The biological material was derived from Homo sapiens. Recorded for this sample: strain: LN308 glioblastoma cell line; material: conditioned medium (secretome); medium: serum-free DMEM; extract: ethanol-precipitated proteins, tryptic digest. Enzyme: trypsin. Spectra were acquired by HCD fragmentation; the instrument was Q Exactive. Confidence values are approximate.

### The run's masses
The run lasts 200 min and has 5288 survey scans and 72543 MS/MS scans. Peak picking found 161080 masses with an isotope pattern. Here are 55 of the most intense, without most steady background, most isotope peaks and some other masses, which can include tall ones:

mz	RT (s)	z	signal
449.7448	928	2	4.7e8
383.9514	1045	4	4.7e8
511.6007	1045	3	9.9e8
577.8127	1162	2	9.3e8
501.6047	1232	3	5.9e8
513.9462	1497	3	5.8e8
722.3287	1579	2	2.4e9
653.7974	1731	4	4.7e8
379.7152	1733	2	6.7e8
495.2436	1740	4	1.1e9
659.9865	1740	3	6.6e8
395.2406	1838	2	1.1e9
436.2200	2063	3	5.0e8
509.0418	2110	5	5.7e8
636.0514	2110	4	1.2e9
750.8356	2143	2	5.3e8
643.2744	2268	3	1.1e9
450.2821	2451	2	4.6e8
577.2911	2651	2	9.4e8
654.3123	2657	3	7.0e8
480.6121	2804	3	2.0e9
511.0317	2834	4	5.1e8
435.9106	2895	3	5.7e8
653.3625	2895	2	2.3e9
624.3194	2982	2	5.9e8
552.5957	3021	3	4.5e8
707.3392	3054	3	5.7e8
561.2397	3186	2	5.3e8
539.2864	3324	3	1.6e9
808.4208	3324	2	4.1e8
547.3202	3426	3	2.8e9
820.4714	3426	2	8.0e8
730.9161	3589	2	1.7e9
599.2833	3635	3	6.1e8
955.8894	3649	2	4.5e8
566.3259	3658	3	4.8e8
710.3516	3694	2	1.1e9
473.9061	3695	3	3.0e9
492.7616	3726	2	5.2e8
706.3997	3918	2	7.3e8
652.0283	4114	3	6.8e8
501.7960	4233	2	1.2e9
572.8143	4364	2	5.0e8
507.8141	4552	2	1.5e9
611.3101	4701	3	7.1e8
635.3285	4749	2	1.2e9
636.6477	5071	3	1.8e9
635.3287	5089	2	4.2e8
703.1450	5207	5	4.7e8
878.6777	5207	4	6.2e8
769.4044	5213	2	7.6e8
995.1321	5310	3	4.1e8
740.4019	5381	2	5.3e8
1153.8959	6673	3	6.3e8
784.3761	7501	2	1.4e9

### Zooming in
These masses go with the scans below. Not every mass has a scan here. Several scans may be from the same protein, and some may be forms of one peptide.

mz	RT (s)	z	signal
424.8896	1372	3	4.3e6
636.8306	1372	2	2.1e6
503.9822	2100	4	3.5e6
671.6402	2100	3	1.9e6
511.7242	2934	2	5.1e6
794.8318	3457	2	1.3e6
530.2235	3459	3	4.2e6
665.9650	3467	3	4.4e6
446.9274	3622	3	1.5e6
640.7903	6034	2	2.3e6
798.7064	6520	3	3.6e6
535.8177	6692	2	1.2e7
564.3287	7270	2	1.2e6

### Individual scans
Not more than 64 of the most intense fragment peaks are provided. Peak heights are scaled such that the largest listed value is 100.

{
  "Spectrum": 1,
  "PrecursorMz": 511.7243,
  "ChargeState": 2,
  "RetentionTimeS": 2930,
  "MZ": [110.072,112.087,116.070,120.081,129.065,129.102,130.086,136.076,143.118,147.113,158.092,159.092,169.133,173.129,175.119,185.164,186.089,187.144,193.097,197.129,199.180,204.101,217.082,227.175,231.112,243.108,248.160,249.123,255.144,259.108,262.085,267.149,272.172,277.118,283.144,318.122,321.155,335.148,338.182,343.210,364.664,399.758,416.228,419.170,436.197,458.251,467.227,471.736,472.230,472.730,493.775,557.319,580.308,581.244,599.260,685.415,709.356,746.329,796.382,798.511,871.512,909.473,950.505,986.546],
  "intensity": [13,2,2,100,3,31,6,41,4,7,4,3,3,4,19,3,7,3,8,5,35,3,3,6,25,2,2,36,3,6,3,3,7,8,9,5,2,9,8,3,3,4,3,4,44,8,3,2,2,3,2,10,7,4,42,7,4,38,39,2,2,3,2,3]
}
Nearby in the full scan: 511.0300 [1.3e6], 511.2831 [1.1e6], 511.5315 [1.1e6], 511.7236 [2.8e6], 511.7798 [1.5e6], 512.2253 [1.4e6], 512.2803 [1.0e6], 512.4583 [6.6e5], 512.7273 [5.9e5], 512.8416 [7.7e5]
Likeliest peptide: EFFYTC[Carbamidomethyl]R (prob. 99%)
Annotated peaks: 112.087 -> imm R-NH3 | 120.081 -> imm F | 136.076 -> imm Y | 158.092 -> y1-NH3 | 175.119 -> y1 | 249.123 -> a2 | 259.108 -> b2-H2O | 262.085 -> TC[Carbamidomethyl] internal | 277.118 -> b2 | 318.122 -> y2-NH3 | 335.148 -> y2 | 364.664 -> y5-H2O++ | 419.170 -> y3-NH3 | 436.197 -> y3 | 581.244 -> y4-H2O | 599.260 -> y4 | 746.329 -> y5
Probable second peptide in the scan: GYKHTLNQIDSVKVWPR (4+), giving 272.172 -> y2 | 458.251 -> y3 | 557.319 -> y4 | 685.415 -> y5 | 871.512 -> y7 | 986.546 -> y8

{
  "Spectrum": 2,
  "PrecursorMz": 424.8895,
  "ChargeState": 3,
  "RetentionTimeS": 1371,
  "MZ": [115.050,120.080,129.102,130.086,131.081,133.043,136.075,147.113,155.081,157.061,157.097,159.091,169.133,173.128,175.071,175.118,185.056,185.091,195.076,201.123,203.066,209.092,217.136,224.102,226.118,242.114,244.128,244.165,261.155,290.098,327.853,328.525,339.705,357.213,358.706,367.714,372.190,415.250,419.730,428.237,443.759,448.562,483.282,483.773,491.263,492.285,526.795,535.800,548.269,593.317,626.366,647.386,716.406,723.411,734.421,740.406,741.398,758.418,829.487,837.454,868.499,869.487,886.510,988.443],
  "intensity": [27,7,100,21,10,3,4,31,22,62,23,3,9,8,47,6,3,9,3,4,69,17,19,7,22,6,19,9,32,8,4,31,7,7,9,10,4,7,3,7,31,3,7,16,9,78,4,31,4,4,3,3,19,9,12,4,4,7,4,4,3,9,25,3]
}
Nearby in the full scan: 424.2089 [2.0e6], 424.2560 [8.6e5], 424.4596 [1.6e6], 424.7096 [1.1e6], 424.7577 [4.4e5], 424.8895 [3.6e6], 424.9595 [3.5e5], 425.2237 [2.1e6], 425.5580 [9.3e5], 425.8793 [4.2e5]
Likeliest peptide: SDSPGLGRLENK (prob. 99%)
Annotated peaks: 129.102 -> y1-H2O | 130.086 -> y1-NH3 | 131.081 -> y2++ | 147.113 -> y1 | 155.081 -> PG internal | 157.097 -> SP-CO internal | 175.071 -> a2 | 185.056 -> b2-H2O | 185.091 -> SP internal | 203.066 -> b2 | 224.102 -> SPG-H2O internal | 242.114 -> SPG internal | 244.128 -> y2-NH3 | 261.155 -> y2 | 290.098 -> b3 | 328.525 -> y9+++ | 358.706 -> y6++ | 372.190 -> y3-H2O | 415.250 -> y7++ | 443.759 -> y8++ | 483.282 -> y9-H2O++ | 483.773 -> y9-NH3++ | 492.285 -> y9++ | 526.795 -> y10-H2O++ | 535.800 -> y10++ | 593.317 -> y11++ | 716.406 -> y6 | 829.487 -> y7 | 868.499 -> y8-H2O | 869.487 -> y8-NH3 | 886.510 -> y8

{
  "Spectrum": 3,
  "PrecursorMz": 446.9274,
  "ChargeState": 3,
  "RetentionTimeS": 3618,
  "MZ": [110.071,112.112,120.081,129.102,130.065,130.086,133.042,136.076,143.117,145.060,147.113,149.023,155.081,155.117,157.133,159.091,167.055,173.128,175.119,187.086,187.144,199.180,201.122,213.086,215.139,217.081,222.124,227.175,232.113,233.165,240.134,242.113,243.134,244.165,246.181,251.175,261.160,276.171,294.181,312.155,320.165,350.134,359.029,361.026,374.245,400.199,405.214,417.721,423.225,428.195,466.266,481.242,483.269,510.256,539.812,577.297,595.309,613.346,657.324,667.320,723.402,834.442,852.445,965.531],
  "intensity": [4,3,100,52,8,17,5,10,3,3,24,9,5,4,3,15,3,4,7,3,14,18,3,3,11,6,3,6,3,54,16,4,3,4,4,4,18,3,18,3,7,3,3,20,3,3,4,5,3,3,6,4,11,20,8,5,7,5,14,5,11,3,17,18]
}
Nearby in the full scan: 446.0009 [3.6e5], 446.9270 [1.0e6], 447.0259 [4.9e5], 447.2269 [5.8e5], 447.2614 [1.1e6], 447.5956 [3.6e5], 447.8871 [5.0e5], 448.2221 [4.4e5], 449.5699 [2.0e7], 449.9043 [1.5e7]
Likeliest peptide: LFILEKEGYVK (prob. 99%)
Annotated peaks: 120.081 -> imm F | 129.102 -> y1-H2O | 130.086 -> y1-NH3 | 136.076 -> imm Y | 147.113 -> y1 | 199.180 -> IL-CO internal | 215.139 -> LE-CO internal | 227.175 -> IL internal | 233.165 -> a2 | 243.134 -> LE internal | 246.181 -> y2 | 261.160 -> b2 | 350.134 -> EGY internal | 374.245 -> b3 | 417.721 -> y7-H2O++ | 466.266 -> y4 | 483.269 -> y8++ | 539.812 -> y9++ | 577.297 -> y5-H2O | 595.309 -> y5 | 613.346 -> y10++ | 723.402 -> y6 | 834.442 -> y7-H2O | 852.445 -> y7 | 965.531 -> y8

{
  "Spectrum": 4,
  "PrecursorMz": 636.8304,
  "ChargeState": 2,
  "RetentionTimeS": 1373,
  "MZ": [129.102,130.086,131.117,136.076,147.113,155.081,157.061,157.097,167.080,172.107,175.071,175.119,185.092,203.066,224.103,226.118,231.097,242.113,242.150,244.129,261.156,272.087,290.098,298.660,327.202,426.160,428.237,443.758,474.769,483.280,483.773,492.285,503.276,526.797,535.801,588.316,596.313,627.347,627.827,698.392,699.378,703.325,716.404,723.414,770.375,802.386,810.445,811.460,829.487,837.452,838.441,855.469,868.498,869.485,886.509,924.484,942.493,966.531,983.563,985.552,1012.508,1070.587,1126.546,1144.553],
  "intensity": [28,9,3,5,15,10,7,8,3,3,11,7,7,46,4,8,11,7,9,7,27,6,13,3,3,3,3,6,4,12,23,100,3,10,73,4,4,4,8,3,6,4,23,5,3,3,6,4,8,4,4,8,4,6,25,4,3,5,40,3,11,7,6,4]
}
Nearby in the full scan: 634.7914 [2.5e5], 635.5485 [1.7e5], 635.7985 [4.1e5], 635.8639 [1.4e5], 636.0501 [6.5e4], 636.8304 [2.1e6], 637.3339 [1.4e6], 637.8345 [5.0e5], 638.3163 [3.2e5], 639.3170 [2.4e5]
The same neutral mass as scan 2, at another charge and at about the same time. Shared peaks include that scan's y1, y2, y6, y7, y8, y8++, y9++ and y10++.
Likeliest peptide: SDSPGLGRLENK (prob. 99%)
Annotated peaks: 129.102 -> y1-H2O | 130.086 -> y1-NH3 | 147.113 -> y1 | 155.081 -> PG internal | 157.097 -> SP-CO internal | 167.080 -> SP-H2O internal | 175.071 -> a2 | 185.092 -> SP internal | 203.066 -> b2 | 224.103 -> SPG-H2O internal | 242.113 -> SPG internal | 244.129 -> y2-NH3 | 261.156 -> y2 | 272.087 -> b3-H2O | 290.098 -> b3 | 426.160 -> b5-H2O | 443.758 -> y8++ | 483.280 -> y9-H2O++ | 483.773 -> y9-NH3++ | 492.285 -> y9++ | 503.276 -> y4 | 526.797 -> y10-H2O++ | 535.801 -> y10++ | 627.827 -> precursor-H2O++ | 698.392 -> y6-H2O | 699.378 -> y6-NH3 | 716.404 -> y6 | 770.375 -> b8 | 829.487 -> y7 | 868.498 -> y8-H2O | 869.485 -> y8-NH3 | 886.509 -> y8 | 966.531 -> y9-NH3 | 983.563 -> y9 | 1012.508 -> b10 | 1070.587 -> y10 | 1126.546 -> b11

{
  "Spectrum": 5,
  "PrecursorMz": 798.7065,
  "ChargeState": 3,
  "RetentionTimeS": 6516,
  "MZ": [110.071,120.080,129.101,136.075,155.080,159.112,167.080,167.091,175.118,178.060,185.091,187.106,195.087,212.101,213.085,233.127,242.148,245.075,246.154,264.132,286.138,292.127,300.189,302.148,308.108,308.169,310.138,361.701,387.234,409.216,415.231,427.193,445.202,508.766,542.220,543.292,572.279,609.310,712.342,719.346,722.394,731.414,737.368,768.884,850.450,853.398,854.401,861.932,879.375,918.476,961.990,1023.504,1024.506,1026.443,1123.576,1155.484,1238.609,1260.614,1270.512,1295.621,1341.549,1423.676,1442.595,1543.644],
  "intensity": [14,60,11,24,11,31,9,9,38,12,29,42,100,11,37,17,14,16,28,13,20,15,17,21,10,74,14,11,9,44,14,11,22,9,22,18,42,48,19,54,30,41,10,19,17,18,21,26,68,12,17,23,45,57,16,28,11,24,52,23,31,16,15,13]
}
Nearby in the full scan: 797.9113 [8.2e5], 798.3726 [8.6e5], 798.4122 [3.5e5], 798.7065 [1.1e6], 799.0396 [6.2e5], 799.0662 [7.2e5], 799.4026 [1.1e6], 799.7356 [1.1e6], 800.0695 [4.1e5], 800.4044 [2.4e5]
Likeliest peptide: GHIPGFLQTTADEFC[Carbamidomethyl]FYYAR with an M+1 precursor (prob. 99%)
Annotated peaks: 110.071 -> imm H | 120.080 -> imm F | 136.075 -> imm Y | 155.080 -> PG internal | 167.091 -> a2 | 175.118 -> y1 | 195.087 -> b2 | 242.148 -> LQ internal | 245.075 -> DE internal | 246.154 -> y2 | 302.148 -> PGF internal | 308.169 -> b3 | 361.701 -> b7++ | 409.216 -> y3 | 415.231 -> IPGF internal | 543.292 -> PGFLQ internal | 572.279 -> y4 | 609.310 -> b6 | 719.346 -> y5 | 722.394 -> b7 | 850.450 -> b8 | 879.375 -> y6 | 1026.443 -> y7 | 1123.576 -> b11 | 1155.484 -> y8 | 1238.609 -> b12 | 1270.512 -> y9 | 1341.549 -> y10 | 1442.595 -> y11 | 1543.644 -> y12

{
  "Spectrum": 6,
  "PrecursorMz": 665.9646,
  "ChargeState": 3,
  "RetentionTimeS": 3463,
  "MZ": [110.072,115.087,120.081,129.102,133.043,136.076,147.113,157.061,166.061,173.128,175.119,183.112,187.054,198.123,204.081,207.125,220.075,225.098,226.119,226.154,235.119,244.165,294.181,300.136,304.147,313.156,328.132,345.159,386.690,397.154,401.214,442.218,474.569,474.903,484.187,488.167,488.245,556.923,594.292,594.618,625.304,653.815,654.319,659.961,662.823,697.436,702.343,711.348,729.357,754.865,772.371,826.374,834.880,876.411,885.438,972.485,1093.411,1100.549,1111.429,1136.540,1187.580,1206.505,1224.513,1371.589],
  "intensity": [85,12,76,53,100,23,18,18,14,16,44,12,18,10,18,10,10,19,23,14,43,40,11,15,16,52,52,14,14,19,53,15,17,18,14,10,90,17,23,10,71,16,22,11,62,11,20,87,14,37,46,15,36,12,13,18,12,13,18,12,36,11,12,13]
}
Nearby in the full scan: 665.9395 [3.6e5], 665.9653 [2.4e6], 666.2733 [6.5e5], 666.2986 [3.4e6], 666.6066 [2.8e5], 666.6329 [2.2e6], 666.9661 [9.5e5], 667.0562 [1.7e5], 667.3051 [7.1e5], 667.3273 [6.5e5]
Likeliest peptide: C[Pyro-carbamidomethyl]ALC[Carbamidomethyl]SPHSQSLFHSPER (prob. 70%)
Annotated peaks: 110.072 -> imm H | 120.081 -> imm F | 133.043 -> imm C(cam) | 175.119 -> y1 | 187.054 -> a2 | 207.125 -> PH-CO internal | 225.098 -> HS internal | 235.119 -> PH internal | 300.136 -> a3 | 304.147 -> y5-H2O++ | 313.156 -> y5++ | 328.132 -> b3 | 345.159 -> ALC[Carbamidomethyl] internal | 386.690 -> y6++ | 401.214 -> y3 | 488.167 -> b4 | 488.245 -> y4 | 556.923 -> y14+++ | 594.292 -> y10++ | 594.618 -> y15+++ | 625.304 -> y5 | 653.815 -> y11-H2O++ | 654.319 -> y11-H2O++ 13C | 659.961 -> precursor-H2O+++ | 662.823 -> y11++ | 702.343 -> y12-H2O++ | 711.348 -> y12++ | 754.865 -> y13++ | 772.371 -> y6 | 826.374 -> y14-NH3++ | 834.880 -> y14++ | 972.485 -> y8 | 1093.411 -> b10-H2O | 1100.549 -> y9 | 1111.429 -> b10 | 1187.580 -> y10 | 1206.505 -> b11-H2O | 1224.513 -> b11 | 1371.589 -> b12

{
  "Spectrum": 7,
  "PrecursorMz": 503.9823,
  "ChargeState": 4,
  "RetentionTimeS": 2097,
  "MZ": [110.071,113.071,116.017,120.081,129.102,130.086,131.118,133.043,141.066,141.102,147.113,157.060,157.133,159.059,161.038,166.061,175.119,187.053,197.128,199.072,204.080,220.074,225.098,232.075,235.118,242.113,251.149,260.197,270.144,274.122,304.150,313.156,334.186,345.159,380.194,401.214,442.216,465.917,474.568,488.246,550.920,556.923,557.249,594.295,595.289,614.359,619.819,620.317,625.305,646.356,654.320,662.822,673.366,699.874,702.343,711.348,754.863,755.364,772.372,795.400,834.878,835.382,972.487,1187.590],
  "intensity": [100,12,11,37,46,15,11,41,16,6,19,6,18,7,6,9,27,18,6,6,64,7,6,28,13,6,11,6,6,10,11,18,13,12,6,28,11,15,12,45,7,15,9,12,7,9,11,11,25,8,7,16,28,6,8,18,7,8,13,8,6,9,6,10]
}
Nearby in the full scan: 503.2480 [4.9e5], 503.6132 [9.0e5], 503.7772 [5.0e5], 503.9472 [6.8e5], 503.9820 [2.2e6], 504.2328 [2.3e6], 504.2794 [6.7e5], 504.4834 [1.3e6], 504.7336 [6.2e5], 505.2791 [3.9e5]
Likeliest peptide: C[Carbamidomethyl]ALC[Carbamidomethyl]SPHSQSLFHSPER (prob. 99%)
Annotated peaks: 110.071 -> imm H | 120.081 -> imm F | 133.043 -> a1 | 175.119 -> y1 | 204.080 -> a2 | 225.098 -> HS internal | 232.075 -> b2 | 235.118 -> PH internal | 274.122 -> LC[Carbamidomethyl] internal | 304.150 -> y5-H2O++ | 313.156 -> y5++ | 345.159 -> b3 | 401.214 -> y3 | 442.216 -> y11+++ | 474.568 -> y12+++ | 488.246 -> y4 | 556.923 -> y14+++ | 594.295 -> y10++ | 625.305 -> y5 | 662.822 -> y11++ | 702.343 -> y12-H2O++ | 711.348 -> y12++ | 754.863 -> y13++ | 755.364 -> y13++ 13C | 772.372 -> y6 | 834.878 -> y14++ | 835.382 -> y14++ 13C | 972.487 -> y8

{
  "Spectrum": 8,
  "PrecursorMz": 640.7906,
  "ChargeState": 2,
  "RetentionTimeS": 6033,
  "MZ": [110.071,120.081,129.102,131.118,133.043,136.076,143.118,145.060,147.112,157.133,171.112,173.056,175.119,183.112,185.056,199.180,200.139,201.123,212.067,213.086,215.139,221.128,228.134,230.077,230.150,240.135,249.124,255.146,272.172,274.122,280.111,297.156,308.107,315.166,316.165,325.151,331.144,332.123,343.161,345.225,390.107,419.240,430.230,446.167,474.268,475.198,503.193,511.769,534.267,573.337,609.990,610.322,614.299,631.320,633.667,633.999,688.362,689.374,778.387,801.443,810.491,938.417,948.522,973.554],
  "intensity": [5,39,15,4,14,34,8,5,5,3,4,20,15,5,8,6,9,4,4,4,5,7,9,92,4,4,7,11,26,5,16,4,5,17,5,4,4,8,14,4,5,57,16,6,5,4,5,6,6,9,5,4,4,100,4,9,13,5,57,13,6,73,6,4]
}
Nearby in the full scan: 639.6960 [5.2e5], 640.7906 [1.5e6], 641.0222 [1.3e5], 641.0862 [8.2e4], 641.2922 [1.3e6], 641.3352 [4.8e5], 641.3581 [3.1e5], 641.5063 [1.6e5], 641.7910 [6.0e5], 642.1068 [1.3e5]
Likeliest peptide: DGGLC[Carbamidomethyl]FPDFPR (prob. 99%)
Annotated peaks: 120.081 -> imm F | 133.043 -> imm C(cam) | 143.118 -> GL-CO internal | 145.060 -> a2 | 171.112 -> GL internal | 173.056 -> b2 | 175.119 -> y1 | 212.067 -> b3-H2O | 213.086 -> PD internal | 228.134 -> GGL internal | 230.077 -> b3 | 255.146 -> y2-NH3 | 272.172 -> y2 | 274.122 -> LC[Carbamidomethyl] internal | 280.111 -> C[Carbamidomethyl]F-CO internal | 308.107 -> C[Carbamidomethyl]F internal | 315.166 -> a4 | 316.165 -> y5++ | 325.151 -> b4-H2O | 331.144 -> GLC[Carbamidomethyl] internal | 343.161 -> b4 | 419.240 -> y3 | 475.198 -> a5 | 503.193 -> b5 | 534.267 -> y4 | 614.299 -> y5-NH3 | 631.320 -> y5 | 778.387 -> y6 | 938.417 -> y7

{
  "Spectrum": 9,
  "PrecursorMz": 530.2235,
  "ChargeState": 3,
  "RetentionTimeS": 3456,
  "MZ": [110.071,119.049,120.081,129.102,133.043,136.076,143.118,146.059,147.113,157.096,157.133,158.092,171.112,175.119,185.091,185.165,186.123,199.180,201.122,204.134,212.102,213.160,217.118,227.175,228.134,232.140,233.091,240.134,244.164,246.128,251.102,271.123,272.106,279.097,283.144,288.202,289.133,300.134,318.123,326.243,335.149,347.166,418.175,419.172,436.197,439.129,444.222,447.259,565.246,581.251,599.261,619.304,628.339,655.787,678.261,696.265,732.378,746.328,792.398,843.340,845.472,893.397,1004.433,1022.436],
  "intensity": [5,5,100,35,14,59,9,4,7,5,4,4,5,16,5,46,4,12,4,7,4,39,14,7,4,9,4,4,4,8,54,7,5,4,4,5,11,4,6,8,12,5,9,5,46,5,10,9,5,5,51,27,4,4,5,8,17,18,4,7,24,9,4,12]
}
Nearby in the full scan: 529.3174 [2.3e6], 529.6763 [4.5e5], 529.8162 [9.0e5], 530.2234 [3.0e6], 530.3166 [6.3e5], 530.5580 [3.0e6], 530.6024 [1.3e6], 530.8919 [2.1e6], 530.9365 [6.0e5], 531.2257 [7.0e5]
Compared with scan 1, the neutral mass is about 566.21 Da heavier. Recurring here: scan 1's y1, y2, y3, y4 and y5. Moved by the same mass: that scan's b2 to 843.340 (b6 here).
Likeliest peptide: DYC[Carbamidomethyl]KEFFYTC[Carbamidomethyl]R (prob. 99%)
Annotated peaks: 120.081 -> imm F | 133.043 -> imm C(cam) | 136.076 -> imm Y | 158.092 -> y1-NH3 | 175.119 -> y1 | 251.102 -> a2 | 279.097 -> b2 | 289.133 -> C[Carbamidomethyl]K internal | 300.134 -> y4++ | 318.123 -> y2-NH3 | 335.149 -> y2 | 418.175 -> C[Carbamidomethyl]KE internal | 419.172 -> y3-NH3 | 436.197 -> y3 | 439.129 -> b3 | 565.246 -> C[Carbamidomethyl]KEF internal | 581.251 -> y4-H2O | 599.261 -> y4 | 655.787 -> y9++ | 678.261 -> b5-H2O | 696.265 -> b5 | 746.328 -> y5 | 843.340 -> b6 | 893.397 -> y6 | 1004.433 -> y7-H2O | 1022.436 -> y7

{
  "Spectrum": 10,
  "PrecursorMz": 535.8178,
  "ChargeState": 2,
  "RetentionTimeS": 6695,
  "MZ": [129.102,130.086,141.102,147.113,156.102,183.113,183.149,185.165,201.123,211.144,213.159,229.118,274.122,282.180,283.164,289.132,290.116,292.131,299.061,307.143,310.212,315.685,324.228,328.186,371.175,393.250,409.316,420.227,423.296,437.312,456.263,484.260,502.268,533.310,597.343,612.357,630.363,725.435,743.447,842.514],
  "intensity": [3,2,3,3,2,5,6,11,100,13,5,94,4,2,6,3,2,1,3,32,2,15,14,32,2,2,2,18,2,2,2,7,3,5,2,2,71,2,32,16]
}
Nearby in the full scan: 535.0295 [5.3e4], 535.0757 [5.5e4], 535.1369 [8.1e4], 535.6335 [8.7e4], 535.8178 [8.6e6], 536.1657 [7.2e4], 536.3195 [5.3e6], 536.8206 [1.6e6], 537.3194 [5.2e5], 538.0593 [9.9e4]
Likeliest peptide: DLVLPLLC[Carbamidomethyl]K (prob. 99%)
Annotated peaks: 129.102 -> y1-H2O | 130.086 -> y1-NH3 | 147.113 -> y1 | 183.149 -> LP-CO internal | 185.165 -> LV-CO internal | 201.123 -> a2 | 211.144 -> LP internal | 213.159 -> LV internal | 229.118 -> b2 | 274.122 -> LC[Carbamidomethyl] internal | 289.132 -> y2-H2O | 290.116 -> y2-NH3 | 307.143 -> y2 | 310.212 -> VLP internal | 315.685 -> y5++ | 324.228 -> LPL internal | 328.186 -> b3 | 420.227 -> y3 | 423.296 -> LVLP internal | 437.312 -> LPLL internal | 484.260 -> PLLC[Carbamidomethyl] internal | 533.310 -> y4 | 630.363 -> y5 | 743.447 -> y6 | 842.514 -> y7

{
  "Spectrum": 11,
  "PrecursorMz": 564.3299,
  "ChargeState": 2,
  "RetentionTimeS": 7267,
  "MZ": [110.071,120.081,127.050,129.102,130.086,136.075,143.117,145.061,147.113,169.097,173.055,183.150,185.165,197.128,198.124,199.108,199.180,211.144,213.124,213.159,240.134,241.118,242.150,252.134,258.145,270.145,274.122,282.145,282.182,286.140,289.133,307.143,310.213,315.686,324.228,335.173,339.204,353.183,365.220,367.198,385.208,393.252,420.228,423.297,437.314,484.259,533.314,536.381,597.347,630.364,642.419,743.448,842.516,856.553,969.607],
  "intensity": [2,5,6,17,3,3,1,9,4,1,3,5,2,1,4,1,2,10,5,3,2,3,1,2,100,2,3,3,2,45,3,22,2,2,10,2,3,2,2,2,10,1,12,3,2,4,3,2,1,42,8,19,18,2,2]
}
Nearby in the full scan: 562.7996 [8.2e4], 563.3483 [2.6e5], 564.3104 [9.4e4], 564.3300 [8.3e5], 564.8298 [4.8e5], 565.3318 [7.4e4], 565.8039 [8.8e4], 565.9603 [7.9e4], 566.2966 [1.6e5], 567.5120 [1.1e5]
Against scan 10, this peptide measures about 57.02 Da heavier. Recurring here: that scan's y1, y2, y3, y4, y5, y5++, y6 and y7. Moved by the same mass: that scan's b2 to 286.140, b3 to 385.208.
Likeliest peptide: [Carbamidomethyl]-DLVLPLLC[Carbamidomethyl]K (prob. 85%) / D[Carbamidomethyl]LVLPLLC[Carbamidomethyl]K (prob. 5%)
Annotated peaks (top candidate): 129.102 -> y1-H2O | 130.086 -> y1-NH3 | 145.061 -> a1 | 147.113 -> y1 | 173.055 -> b1 | 183.150 -> LP-CO internal | 185.165 -> LV-CO internal | 211.144 -> LP internal | 213.159 -> LV internal | 258.145 -> a2 | 274.122 -> LC[Carbamidomethyl] internal | 286.140 -> b2 | 289.133 -> y2-H2O | 307.143 -> y2 | 310.213 -> VLP internal | 315.686 -> y5++ | 324.228 -> LPL internal | 367.198 -> b3-H2O | 385.208 -> b3 | 420.228 -> y3 | 423.297 -> LVLP internal | 437.314 -> LPLL internal | 484.259 -> PLLC[Carbamidomethyl] internal | 533.314 -> y4 | 630.364 -> y5 | 743.448 -> y6 | 842.516 -> y7

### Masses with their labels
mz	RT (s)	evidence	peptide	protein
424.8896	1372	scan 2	SDSPGLGRLENK	HHIP
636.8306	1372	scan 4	SDSPGLGRLENK	HHIP
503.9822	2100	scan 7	C[Carbamidomethyl]ALC[Carbamidomethyl]SPHSQSLFHSPER	HHIP
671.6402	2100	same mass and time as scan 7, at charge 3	C[Carbamidomethyl]ALC[Carbamidomethyl]SPHSQSLFHSPER	HHIP
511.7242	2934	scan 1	EFFYTC[Carbamidomethyl]R	HHIP
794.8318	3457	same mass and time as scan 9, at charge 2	DYC[Carbamidomethyl]KEFFYTC[Carbamidomethyl]R	HHIP
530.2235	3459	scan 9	DYC[Carbamidomethyl]KEFFYTC[Carbamidomethyl]R	HHIP
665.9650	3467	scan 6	C[Pyro-carbamidomethyl]ALC[Carbamidomethyl]SPHSQSLFHSPER (uncertain)	HHIP, if the peptide is right
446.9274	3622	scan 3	LFILEKEGYVK	HHIP
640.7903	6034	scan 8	DGGLC[Carbamidomethyl]FPDFPR	HHIP
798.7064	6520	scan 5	GHIPGFLQTTADEFC[Carbamidomethyl]FYYAR with an M+1 precursor	HHIP
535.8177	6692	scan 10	DLVLPLLC[Carbamidomethyl]K	HHIP
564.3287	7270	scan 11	[Carbamidomethyl]-DLVLPLLC[Carbamidomethyl]K (site uncertain)	HHIP

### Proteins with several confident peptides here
- Scans 1, 2, 3, 4, 5, 7, 8, 9, 10 and 11: 8 peptides of Hedgehog-interacting protein (HHIP, Q96QV1). These scans cover residues 82-93, 112-128, 134-173, 175-185 and 242-252 of its 700 residues. Scan 6 may belong here too.